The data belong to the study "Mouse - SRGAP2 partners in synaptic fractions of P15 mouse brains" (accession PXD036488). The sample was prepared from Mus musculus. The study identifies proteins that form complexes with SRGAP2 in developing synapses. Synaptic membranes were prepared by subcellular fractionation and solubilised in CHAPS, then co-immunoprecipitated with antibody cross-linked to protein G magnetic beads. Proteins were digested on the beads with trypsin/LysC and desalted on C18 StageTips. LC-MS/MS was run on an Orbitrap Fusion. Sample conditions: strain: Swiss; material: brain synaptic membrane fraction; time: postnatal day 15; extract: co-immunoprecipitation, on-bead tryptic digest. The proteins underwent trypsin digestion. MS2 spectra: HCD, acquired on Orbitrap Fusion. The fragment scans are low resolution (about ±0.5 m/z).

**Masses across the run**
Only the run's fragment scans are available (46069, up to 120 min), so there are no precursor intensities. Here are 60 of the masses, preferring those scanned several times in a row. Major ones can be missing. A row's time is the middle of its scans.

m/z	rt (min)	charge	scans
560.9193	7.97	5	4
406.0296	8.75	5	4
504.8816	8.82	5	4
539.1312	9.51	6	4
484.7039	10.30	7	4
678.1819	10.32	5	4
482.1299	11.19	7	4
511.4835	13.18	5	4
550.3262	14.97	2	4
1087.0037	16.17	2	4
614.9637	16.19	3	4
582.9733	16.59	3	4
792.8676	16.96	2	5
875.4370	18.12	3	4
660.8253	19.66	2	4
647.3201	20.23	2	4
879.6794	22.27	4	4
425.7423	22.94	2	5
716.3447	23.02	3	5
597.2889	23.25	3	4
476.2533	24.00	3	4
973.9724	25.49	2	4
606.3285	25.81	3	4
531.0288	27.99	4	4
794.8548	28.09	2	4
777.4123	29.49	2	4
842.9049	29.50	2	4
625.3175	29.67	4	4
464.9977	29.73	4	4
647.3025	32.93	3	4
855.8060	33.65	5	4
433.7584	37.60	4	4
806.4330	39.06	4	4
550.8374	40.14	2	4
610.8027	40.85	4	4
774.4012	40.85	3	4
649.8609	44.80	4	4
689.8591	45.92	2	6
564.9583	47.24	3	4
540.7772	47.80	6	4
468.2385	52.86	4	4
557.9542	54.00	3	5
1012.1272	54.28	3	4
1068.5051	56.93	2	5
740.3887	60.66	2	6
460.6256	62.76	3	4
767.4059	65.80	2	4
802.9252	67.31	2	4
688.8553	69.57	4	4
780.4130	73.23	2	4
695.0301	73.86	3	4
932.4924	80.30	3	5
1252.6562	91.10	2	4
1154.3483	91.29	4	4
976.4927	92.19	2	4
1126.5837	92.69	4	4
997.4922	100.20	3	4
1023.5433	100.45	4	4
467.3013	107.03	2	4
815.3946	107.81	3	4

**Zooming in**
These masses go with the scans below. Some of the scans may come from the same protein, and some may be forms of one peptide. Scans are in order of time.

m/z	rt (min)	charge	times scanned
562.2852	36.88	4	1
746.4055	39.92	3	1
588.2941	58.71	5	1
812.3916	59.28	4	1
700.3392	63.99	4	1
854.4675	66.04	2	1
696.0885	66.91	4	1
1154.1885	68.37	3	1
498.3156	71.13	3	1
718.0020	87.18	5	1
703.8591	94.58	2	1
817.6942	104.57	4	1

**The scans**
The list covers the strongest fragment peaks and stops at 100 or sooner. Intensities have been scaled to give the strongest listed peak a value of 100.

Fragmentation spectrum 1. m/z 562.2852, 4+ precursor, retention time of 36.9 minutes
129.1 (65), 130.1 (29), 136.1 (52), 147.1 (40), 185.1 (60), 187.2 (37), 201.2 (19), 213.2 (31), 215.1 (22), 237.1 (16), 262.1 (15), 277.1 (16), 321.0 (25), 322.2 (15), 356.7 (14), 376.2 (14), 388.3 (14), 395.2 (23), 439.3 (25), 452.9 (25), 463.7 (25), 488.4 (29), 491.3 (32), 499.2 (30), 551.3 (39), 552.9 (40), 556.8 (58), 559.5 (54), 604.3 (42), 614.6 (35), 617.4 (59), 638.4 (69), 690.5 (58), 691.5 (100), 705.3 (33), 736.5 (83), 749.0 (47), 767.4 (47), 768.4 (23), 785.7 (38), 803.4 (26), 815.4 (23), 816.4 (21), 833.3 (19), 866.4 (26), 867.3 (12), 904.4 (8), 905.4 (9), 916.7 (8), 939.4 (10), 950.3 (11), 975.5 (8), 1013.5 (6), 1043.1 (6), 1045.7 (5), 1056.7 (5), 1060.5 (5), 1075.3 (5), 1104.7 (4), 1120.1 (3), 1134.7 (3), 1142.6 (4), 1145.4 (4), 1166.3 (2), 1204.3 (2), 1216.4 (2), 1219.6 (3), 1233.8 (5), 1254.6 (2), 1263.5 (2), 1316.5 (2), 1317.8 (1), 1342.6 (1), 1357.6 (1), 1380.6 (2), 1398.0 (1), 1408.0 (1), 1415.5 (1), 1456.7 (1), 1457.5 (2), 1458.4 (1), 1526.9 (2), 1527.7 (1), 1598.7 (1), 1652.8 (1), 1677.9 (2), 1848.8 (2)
Candidates:
* VHGLRNVQAEEM[Oxidation]VEFSSGLK - 0.99
Source protein: ATP synthase F(1) complex subunit alpha, mitochondrial (Atp5f1a, Q03265)
What each peak is: [(638.4, "y6"), (129.1, "y1-18"), (617.4, "b11^2+"), (767.4, "y7"), (552.9, "b10^2+"), (147.1, "y1"), (785.7, "y14^2+"), (491.3, "y5"), (488.4, "b9^2+"), (866.4, "y8"), (452.9, "b8^2+"), (768.4, "y7 isotope"), (237.1, "b2"), (277.1, "b3-17"), (867.3, "y8 isotope"), (904.4, "b8"), (975.5, "b9"), (1013.5, "y9"), (1233.8, "b11"), (1104.7, "b10"), (1142.6, "y10"), (1254.6, "y11-17"), (1380.6, "b12"), (1342.6, "y12")]

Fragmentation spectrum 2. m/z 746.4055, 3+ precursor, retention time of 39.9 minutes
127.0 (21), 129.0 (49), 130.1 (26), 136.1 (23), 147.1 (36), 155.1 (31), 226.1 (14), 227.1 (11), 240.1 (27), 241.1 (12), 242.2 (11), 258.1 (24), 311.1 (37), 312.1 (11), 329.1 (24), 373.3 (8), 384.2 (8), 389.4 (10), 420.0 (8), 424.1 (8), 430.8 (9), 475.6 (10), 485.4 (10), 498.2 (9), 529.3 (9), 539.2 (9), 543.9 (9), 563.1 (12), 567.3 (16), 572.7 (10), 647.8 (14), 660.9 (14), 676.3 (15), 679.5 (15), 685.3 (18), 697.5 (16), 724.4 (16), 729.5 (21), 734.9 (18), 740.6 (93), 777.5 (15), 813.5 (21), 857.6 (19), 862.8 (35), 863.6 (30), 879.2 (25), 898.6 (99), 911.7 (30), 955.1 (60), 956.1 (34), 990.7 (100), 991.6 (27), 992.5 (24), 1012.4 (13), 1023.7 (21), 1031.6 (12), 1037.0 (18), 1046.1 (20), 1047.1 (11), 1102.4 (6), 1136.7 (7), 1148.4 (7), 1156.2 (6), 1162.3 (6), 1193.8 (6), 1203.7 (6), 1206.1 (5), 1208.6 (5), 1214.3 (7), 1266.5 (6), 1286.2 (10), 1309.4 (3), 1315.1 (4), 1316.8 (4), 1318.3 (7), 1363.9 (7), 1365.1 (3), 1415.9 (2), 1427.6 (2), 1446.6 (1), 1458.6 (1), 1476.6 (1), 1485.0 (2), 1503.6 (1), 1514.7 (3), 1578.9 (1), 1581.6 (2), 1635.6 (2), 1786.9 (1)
Candidates:
* EQALAVSRNYLSQPRLTYK - 0.99
Source protein: V-type proton ATPase subunit B, brain isoform (Atp6v1b2, P62814)
What each peak is: [(990.7, "y17^2+"), (898.6, "y15^2+"), (740.6, "parent-18^3+"), (955.1, "y16^2+"), (129.0, "y1-18"), (311.1, "b3-18"), (147.1, "y1"), (862.8, "y14^2+"), (240.1, "b2-18"), (329.1, "b3"), (258.1, "b2"), (136.1, "immonium Y"), (813.5, "y13^2+"), (857.6, "b15^2+"), (1037.0, "b18-18^2+"), (777.5, "y6"), (660.9, "y17^3+"), (485.4, "b9^2+"), (389.4, "y6^2+"), (424.1, "b4-18")]

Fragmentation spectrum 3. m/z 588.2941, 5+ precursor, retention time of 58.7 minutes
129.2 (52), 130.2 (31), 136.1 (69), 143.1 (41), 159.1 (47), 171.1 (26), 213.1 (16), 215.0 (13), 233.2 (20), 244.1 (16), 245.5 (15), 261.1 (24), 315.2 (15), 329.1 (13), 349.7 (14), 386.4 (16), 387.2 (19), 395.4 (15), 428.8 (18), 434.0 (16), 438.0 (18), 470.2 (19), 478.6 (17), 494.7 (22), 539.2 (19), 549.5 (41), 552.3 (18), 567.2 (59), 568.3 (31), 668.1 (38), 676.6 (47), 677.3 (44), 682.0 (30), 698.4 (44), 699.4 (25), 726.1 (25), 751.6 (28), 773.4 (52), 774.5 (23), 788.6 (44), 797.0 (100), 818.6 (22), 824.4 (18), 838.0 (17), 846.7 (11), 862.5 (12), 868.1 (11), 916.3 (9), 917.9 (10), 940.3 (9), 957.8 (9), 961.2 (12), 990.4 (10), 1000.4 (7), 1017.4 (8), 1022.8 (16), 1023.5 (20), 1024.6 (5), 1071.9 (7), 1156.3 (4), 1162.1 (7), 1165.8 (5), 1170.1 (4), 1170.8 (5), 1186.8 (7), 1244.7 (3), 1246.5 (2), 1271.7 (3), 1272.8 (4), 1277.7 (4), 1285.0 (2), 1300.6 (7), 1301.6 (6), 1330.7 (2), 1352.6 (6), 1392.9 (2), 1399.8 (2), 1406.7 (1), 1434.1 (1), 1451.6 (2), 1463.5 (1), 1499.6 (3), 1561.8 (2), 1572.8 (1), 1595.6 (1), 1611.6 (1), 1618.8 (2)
Candidates:
* LRPISMPVEYNWVGDYEDPNKMKR - 0.99
Source protein: Connector enhancer of kinase suppressor of ras 2 (Cnksr2, Q80YA9)
What each peak is: [(136.1, "immonium Y"), (773.4, "y6"), (159.1, "immonium W"), (698.4, "b6"), (682.0, "y16^3+"), (699.4, "b6 isotope"), (774.5, "y6 isotope"), (1023.5, "b9"), (387.2, "y6^2+"), (1022.8, "y16^2+"), (349.7, "b6^2+"), (961.2, "b16^2+"), (957.8, "y15^2+"), (1017.4, "y8"), (1300.6, "b11"), (1000.4, "y8-17"), (1071.9, "y17^2+"), (1352.6, "y11"), (1301.6, "b11 isotope"), (1024.6, "b9 isotope"), (1272.8, "a11")]

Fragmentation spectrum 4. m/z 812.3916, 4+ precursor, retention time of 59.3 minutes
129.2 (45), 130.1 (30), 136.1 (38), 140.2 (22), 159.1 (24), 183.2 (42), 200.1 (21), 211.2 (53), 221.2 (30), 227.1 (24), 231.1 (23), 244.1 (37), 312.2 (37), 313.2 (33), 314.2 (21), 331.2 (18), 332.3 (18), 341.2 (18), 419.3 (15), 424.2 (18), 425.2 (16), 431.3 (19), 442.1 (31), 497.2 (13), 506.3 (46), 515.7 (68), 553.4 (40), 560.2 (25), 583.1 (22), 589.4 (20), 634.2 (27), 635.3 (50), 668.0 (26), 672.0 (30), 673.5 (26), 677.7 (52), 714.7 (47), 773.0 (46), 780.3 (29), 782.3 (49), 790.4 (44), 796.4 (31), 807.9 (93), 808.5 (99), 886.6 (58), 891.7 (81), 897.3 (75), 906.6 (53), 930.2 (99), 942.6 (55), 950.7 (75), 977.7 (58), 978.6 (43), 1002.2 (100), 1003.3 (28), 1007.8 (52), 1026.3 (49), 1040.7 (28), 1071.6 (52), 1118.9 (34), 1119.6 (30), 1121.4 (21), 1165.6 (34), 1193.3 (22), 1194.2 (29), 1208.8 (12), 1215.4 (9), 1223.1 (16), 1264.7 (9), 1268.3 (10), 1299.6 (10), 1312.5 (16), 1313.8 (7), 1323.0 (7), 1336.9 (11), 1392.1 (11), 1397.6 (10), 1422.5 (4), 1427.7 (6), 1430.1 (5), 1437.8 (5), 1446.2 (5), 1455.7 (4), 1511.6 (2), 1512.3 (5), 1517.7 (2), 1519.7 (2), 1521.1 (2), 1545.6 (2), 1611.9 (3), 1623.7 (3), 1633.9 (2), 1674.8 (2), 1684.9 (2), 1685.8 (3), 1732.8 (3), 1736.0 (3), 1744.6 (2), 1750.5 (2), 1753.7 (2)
Candidates:
* QDSQFEFKGPQAAQEQDFYTVELERGAK - 0.98
Source protein: Membrane-associated guanylate kinase, WW and PDZ domain-containing protein 1 (Magi1, Q6RHR9)
What each peak is: [(930.2, "y24^3+"), (807.9, "parent-18^4+"), (942.6, "y16^2+"), (782.3, "b14^2+"), (773.0, "b14-18^2+"), (129.2, "y1-18"), (136.1, "immonium Y"), (244.1, "b2"), (1165.6, "y10"), (1118.9, "y20^2+"), (673.5, "y6"), (560.2, "y5"), (227.1, "b2-17"), (583.1, "b10^2+ or y10^2+"), (200.1, "y2-18"), (431.3, "y4"), (331.2, "b3"), (1223.1, "b21^2+"), (1312.5, "y11 or y23-18^2+"), (1427.7, "y12"), (1684.9, "y14"), (1545.6, "b14-17"), (1674.8, "b15-17")]

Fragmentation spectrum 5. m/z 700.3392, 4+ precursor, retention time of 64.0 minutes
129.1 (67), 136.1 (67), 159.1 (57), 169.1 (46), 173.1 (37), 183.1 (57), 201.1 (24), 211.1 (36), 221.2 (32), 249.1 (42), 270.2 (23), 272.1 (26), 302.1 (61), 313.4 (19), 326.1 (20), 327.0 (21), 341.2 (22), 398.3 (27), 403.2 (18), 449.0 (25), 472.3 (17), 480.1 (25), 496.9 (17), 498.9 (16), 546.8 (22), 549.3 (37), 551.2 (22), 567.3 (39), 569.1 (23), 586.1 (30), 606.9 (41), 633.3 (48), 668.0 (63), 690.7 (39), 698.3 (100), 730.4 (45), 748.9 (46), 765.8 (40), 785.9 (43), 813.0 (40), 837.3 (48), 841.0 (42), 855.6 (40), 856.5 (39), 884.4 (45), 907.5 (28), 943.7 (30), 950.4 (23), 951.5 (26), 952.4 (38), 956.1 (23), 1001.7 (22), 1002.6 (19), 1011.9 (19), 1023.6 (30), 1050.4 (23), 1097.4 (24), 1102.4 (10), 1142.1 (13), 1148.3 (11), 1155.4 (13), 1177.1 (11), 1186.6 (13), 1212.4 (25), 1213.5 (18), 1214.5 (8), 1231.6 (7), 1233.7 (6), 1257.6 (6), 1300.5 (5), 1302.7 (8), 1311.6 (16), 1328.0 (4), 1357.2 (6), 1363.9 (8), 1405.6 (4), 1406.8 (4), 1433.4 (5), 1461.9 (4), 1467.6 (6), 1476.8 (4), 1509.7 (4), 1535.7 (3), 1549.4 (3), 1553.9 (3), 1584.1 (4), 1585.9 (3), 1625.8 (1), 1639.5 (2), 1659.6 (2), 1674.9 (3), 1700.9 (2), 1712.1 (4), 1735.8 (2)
Candidates:
* LRPISMPVEYNWVGDYEDPNKM[Oxidation]K selected as M+1 - 0.98
Source protein: Connector enhancer of kinase suppressor of ras 2 (Cnksr2, Q80YA9)
What each peak is: [(698.3, "b6"), (136.1, "immonium Y"), (129.1, "y1-18"), (159.1, "immonium W"), (633.3, "y5"), (606.9, "y10^2+"), (813.0, "b14-18^2+"), (567.3, "b5"), (952.4, "y15^2+"), (549.3, "b5-18"), (1023.6, "b9"), (398.3, "b7^2+"), (1212.4, "y10"), (480.1, "b4"), (1050.4, "y17^2+"), (270.2, "b2"), (1001.7, "y16^2+"), (1213.5, "y10 isotope"), (1311.6, "y11"), (1186.6, "b10"), (1155.4, "y9"), (1300.5, "b11"), (1585.9, "b13"), (1625.8, "b14-17")]

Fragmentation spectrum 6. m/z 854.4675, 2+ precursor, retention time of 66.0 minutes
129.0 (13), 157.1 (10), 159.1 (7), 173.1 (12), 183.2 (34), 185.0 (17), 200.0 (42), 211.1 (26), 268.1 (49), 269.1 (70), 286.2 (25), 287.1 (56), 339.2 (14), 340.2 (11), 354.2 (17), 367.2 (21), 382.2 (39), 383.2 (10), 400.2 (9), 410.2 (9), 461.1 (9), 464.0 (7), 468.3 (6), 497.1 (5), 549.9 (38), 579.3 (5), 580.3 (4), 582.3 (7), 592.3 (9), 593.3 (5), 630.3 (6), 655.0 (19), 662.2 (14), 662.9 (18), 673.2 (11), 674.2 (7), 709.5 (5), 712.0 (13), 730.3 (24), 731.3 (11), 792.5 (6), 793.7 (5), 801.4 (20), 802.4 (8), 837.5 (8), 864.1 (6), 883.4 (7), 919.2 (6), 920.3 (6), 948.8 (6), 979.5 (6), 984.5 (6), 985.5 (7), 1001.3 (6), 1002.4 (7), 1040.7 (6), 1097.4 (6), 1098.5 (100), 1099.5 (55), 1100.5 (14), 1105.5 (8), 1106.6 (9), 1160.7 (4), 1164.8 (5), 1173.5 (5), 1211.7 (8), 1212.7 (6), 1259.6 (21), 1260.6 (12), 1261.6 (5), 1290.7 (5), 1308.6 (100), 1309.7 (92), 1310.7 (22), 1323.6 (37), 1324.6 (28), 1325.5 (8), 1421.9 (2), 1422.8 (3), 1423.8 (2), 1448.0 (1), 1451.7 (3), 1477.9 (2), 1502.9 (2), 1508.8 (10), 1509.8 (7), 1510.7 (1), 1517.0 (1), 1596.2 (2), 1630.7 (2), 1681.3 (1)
Candidates:
* AQSLPLPSLAGPDASVGK - 0.99
Source protein: Spectrin beta chain (Sptb, Q3UGX2)
What each peak is: [(1308.6, "y14"), (1098.5, "y12"), (1309.7, "y14 isotope"), (269.1, "b3-18"), (287.1, "b3"), (1099.5, "y12 isotope"), (200.0, "b2"), (382.2, "b4-18"), (549.9, "y12^2+"), (183.2, "b2-17"), (286.2, "y3-17"), (730.3, "y8"), (801.4, "y9"), (655.0, "y14^2+"), (129.0, "y1-18"), (673.2, "y7"), (731.3, "y8 isotope"), (1508.8, "y16"), (592.3, "b6-18"), (461.1, "y5"), (400.2, "b4"), (1211.7, "y13"), (802.4, "y9 isotope"), (582.3, "a6"), (1509.8, "y16 isotope"), (1212.7, "y13 isotope"), (984.5, "y11-17"), (497.1, "b5")]

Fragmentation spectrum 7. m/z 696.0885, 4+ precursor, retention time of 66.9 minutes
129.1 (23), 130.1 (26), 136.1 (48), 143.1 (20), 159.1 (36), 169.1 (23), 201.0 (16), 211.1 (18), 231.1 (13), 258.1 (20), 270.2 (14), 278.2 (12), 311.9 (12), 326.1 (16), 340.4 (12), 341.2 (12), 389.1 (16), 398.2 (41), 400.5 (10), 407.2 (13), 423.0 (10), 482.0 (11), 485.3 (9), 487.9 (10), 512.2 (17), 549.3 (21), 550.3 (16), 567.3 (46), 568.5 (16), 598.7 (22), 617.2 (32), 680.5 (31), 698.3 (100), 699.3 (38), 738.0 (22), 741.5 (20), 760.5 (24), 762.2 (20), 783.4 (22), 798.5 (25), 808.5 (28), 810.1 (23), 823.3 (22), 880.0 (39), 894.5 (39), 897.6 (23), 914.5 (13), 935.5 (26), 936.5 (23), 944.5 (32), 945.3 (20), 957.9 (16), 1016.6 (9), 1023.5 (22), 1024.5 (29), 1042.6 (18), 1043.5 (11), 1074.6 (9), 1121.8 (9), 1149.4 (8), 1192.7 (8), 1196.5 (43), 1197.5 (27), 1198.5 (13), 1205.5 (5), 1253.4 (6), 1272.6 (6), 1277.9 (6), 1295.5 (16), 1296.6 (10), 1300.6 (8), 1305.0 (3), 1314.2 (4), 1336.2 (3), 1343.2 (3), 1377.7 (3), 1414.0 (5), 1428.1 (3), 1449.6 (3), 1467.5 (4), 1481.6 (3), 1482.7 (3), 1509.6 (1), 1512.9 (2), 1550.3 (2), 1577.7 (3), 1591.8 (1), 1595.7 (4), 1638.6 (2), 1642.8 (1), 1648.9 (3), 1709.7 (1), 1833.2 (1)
Compared with scan 3, this peptide measures about 156.11 Da lighter. Shared peaks include scan 3's b6, b9 and b11. Shifted by that mass, divided by the ion's charge: that scan's y6 to 617.2 (y5 here), y11 to 1196.5 (y10 here), y15^2+ to 880.0 (y14^2+ here), y16^2+ to 944.5 (y15^2+ here).
Candidates:
* LRPISMPVEYNWVGDYEDPNKMK - 0.99
Source protein: Connector enhancer of kinase suppressor of ras 2 (Cnksr2, Q80YA9)
What each peak is: [(698.3, "b6"), (136.1, "immonium Y"), (567.3, "b5"), (1196.5, "y10"), (398.2, "b7^2+"), (880.0, "y14^2+"), (894.5, "b8"), (699.3, "b6 isotope"), (159.1, "immonium W"), (944.5, "y15^2+"), (617.2, "y5"), (680.5, "b6-18"), (1024.5, "y8"), (1197.5, "y10 isotope"), (130.1, "y1-17"), (935.5, "y15-18^2+"), (798.5, "y13^2+"), (129.1, "y1-18"), (1023.5, "b9"), (598.7, "y10^2+"), (549.3, "b5-18"), (741.5, "y12^2+"), (1042.6, "y17^2+"), (512.2, "b9^2+"), (568.5, "b5 isotope"), (1295.5, "y11"), (270.2, "b2"), (278.2, "y2"), (1296.6, "y11 isotope"), (1016.6, "b17-18^2+"), (1300.6, "b11"), (1595.7, "y13"), (1481.6, "y12"), (1577.7, "y13-18"), (1482.7, "y12 isotope"), (1642.8, "b14")]

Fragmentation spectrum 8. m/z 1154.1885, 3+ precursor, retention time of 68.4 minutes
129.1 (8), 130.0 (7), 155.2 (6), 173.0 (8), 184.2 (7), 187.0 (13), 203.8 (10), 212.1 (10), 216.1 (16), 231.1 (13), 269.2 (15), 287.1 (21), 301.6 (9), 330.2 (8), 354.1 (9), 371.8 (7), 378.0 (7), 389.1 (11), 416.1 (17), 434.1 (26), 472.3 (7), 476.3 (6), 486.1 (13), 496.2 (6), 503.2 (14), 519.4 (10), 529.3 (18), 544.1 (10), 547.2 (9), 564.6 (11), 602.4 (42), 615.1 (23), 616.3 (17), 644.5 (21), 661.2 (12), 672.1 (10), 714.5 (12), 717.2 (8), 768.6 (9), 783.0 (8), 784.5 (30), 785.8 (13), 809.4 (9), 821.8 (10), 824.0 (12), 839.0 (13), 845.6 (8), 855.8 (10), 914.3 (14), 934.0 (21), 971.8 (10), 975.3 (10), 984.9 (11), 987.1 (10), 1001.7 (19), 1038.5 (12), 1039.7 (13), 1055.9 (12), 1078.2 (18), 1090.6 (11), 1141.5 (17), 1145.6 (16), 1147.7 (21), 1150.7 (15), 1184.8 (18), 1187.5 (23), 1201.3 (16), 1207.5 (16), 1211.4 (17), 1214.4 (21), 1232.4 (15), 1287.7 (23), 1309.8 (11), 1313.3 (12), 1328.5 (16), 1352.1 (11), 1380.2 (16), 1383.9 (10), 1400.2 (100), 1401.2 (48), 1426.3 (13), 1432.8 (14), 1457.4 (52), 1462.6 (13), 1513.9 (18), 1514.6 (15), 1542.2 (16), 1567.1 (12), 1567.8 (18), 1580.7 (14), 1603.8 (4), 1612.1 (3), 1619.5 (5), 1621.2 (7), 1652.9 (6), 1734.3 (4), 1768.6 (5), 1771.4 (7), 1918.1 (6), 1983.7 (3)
Candidates:
* AGSAFLNPEGDSSTEAEN[Deamidated]DPQLTFYTDPSRSR - 0.55
* AGSAFLNPEGDSSTEAENDPQ[Deamidated]LTFYTDPSRSR - 0.10
* AGSAFLNPEGDSSTEAENDPQLTFYTDPSRSR selected as M+1 - 0.05
* other - 0.30
Source protein: Astrotactin-1 (Astn1, Q61137), if the peptide is right
What each peak is (top candidate): [(1400.2, "y25^2+"), (1457.4, "y26^2+"), (602.4, "y5"), (784.5, "y13^2+"), (434.1, "b5"), (1287.7, "y23^2+"), (287.1, "b4"), (529.3, "b6-18"), (1567.8, "y13"), (416.1, "b5-18"), (216.1, "b3"), (1201.3, "y21^2+"), (269.2, "b4-18"), (1514.6, "y27^2+"), (1313.3, "b25-18^2+"), (1352.1, "y24^2+"), (672.1, "y11^2+"), (987.1, "b20-18^2+"), (547.2, "b6"), (129.1, "b2"), (717.2, "y6")]

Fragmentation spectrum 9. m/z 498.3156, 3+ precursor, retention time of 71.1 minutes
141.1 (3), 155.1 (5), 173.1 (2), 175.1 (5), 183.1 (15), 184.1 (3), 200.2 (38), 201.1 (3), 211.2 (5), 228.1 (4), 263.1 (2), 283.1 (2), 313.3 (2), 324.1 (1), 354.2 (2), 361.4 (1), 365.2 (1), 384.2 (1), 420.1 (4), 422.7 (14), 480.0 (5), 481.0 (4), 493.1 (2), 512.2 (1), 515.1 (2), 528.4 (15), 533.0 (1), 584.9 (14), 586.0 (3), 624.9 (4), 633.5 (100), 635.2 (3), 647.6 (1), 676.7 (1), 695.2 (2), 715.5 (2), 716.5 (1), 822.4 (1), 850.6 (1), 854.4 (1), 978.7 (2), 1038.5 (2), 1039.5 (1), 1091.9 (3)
Candidates:
* NLPLALRSLVQLR - 0.99
Source protein: Alpha-1,3/1,6-mannosyltransferase ALG2 (Alg2, Q9DBE8)
What each peak is: [(633.5, "y11^2+"), (200.2, "a2"), (528.4, "y9^2+"), (422.7, "y11^3+"), (584.9, "y10^2+"), (175.1, "y1"), (211.2, "b2-17"), (228.1, "b2"), (493.1, "y8^2+")]

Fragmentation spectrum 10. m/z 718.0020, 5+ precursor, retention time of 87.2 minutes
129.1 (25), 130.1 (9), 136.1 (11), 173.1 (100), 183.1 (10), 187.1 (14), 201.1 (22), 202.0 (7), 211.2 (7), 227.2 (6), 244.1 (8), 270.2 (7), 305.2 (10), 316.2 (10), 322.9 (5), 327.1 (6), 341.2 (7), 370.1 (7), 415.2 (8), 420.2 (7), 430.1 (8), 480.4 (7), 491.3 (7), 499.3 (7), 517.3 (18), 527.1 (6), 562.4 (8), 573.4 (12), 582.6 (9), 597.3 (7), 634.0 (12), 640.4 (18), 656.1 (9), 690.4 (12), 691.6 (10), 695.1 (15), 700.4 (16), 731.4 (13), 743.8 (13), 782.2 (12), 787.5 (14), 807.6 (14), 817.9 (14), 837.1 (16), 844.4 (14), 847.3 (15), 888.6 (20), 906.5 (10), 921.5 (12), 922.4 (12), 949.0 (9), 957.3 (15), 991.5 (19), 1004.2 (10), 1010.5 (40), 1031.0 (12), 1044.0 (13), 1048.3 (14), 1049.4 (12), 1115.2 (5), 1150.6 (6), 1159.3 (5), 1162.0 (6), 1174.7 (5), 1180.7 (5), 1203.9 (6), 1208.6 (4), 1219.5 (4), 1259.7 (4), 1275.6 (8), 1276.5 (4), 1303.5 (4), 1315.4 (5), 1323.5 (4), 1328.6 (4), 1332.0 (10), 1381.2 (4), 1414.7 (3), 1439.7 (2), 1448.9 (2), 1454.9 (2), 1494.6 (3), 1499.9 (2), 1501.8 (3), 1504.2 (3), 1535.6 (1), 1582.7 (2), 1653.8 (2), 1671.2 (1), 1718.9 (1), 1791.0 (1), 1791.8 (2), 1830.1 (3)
Candidates:
* TVSGVNGPLVILDHVKFPRYAEIVHLTLPDGTK - 0.99
Source protein: V-type proton ATPase subunit B, brain isoform (Atp6v1b2, P62814)
What each peak is: [(173.1, "a2"), (1010.5, "y27^3+"), (129.1, "y1-18"), (201.1, "b2"), (991.5, "y26^3+"), (517.3, "y5"), (844.4, "y8"), (1048.3, "y28^3+"), (731.4, "y7"), (921.5, "y24^3+"), (136.1, "immonium Y"), (305.2, "y3"), (183.1, "b2-18"), (906.5, "b10-18"), (1332.0, "y23^2+"), (1275.6, "y22^2+"), (491.3, "y9^2+"), (499.3, "y5-18"), (270.2, "b3-18"), (420.2, "y4"), (327.1, "b4-18"), (1150.6, "b12"), (1381.2, "y24^2+"), (1303.5, "b24^2+"), (1501.8, "b15")]

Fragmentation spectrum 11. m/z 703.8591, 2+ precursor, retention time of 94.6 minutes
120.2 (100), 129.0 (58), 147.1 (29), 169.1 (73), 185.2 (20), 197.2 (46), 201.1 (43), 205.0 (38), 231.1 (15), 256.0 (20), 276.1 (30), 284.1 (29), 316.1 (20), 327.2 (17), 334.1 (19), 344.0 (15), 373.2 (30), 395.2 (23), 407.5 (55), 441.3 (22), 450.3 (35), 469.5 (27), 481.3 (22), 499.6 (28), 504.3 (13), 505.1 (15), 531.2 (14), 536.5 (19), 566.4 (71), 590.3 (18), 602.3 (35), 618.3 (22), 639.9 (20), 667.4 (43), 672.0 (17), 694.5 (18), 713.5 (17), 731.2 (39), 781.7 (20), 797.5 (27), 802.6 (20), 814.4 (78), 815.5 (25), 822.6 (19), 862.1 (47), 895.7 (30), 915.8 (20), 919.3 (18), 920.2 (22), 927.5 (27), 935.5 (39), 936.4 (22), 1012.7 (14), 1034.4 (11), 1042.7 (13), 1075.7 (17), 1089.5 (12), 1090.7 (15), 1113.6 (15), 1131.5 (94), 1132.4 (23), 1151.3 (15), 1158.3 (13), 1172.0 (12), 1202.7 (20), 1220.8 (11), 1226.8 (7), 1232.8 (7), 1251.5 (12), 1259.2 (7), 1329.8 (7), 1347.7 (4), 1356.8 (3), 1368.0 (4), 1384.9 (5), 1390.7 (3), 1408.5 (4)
Candidates:
* GAFPVSFVHFIAD - 0.90
* QFPVWNYVPEK - 0.05
What each peak is (top candidate): [(120.2, "immonium F"), (1131.5, "y10"), (566.4, "y10^2+"), (129.0, "b2"), (935.5, "y8"), (205.0, "y2"), (602.3, "y5"), (276.1, "b3"), (373.2, "b4"), (1132.4, "y10 isotope"), (936.4, "y8 isotope"), (639.9, "y11^2+"), (1202.7, "b11"), (1089.5, "b10"), (1034.4, "y9")]

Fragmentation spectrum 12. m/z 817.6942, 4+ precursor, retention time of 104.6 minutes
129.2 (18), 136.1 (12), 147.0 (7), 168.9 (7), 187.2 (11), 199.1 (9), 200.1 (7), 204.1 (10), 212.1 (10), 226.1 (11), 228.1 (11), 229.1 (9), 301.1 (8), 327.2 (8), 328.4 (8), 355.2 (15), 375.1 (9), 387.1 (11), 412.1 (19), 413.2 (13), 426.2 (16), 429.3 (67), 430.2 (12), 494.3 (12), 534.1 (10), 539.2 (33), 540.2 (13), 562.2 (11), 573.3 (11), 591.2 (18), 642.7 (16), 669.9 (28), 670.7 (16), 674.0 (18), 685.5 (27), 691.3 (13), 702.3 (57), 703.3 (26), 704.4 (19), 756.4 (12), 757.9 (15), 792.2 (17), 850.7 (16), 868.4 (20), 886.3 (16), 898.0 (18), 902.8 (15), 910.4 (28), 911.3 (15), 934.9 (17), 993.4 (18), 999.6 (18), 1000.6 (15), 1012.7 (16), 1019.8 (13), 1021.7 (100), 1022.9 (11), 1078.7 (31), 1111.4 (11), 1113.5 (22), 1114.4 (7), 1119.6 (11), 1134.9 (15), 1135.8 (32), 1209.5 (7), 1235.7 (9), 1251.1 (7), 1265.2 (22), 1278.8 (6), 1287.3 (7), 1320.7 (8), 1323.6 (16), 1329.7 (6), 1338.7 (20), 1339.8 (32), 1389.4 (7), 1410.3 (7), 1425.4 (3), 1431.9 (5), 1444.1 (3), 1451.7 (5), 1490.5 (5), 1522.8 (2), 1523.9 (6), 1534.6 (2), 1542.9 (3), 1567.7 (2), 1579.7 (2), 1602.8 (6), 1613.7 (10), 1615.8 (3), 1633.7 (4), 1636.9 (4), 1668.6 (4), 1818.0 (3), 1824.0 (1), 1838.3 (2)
Candidates:
* NPDVLYPSLNIGSFDLAIPEKIDDLVPKGK - 0.98
Source protein: Alpha-1,3/1,6-mannosyltransferase ALG2 (Alg2, Q9DBE8)
What each peak is: [(1021.7, "y19^2+"), (429.3, "y4"), (702.3, "b6"), (539.2, "b5"), (1078.7, "b20^2+"), (669.9, "y12^2+"), (703.3, "b6 isotope"), (1113.5, "b10"), (1338.7, "y12"), (868.4, "b8-18"), (993.4, "y18^2+"), (129.2, "y1-18"), (999.6, "b9"), (426.2, "b4"), (1012.7, "y19-18^2+"), (1019.8, "y28^3+"), (540.2, "b5 isotope"), (136.1, "immonium Y"), (430.2, "y4 isotope"), (756.4, "y7"), (212.1, "b2"), (204.1, "y2"), (327.2, "b3"), (1320.7, "y12-18"), (1114.4, "b10 isotope"), (147.0, "y1"), (1523.9, "b28-18^2+"), (1451.7, "y13"), (1615.8, "b15-17"), (1522.8, "y14")]

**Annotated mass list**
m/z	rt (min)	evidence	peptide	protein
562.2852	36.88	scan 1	VHGLRNVQAEEM[Oxidation]VEFSSGLK	Atp5f1a
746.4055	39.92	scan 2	EQALAVSRNYLSQPRLTYK	Atp6v1b2
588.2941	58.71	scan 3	LRPISMPVEYNWVGDYEDPNKMKR	Cnksr2
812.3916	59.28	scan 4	QDSQFEFKGPQAAQEQDFYTVELERGAK	Magi1
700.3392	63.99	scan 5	LRPISMPVEYNWVGDYEDPNKM[Oxidation]K selected as M+1	Cnksr2
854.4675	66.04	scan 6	AQSLPLPSLAGPDASVGK	Sptb
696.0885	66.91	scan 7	LRPISMPVEYNWVGDYEDPNKMK	Cnksr2
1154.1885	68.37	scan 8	AGSAFLNPEGDSSTEAEN[Deamidated]DPQLTFYTDPSRSR (uncertain)	Astn1, if the peptide is right
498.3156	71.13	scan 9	NLPLALRSLVQLR	Alg2
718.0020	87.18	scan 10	TVSGVNGPLVILDHVKFPRYAEIVHLTLPDGTK	Atp6v1b2
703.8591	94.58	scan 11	GAFPVSFVHFIAD	-
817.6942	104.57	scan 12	NPDVLYPSLNIGSFDLAIPEKIDDLVPKGK	Alg2

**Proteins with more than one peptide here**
- Scans 2 and 10: 2 peptides of V-type proton ATPase subunit B, brain isoform (Atp6v1b2, P62814). These scans cover residues 30-81 of its 511 residues.
- Scans 3, 5 and 7: 2 peptides of Connector enhancer of kinase suppressor of ras 2 (Cnksr2, Q80YA9). These scans cover residues 437-460 of its 1032 residues.
- Scans 9 and 12: 2 peptides of Alpha-1,3/1,6-mannosyltransferase ALG2 (Alg2, Q9DBE8). These scans cover residues 195-224 and 239-251 of its 415 residues.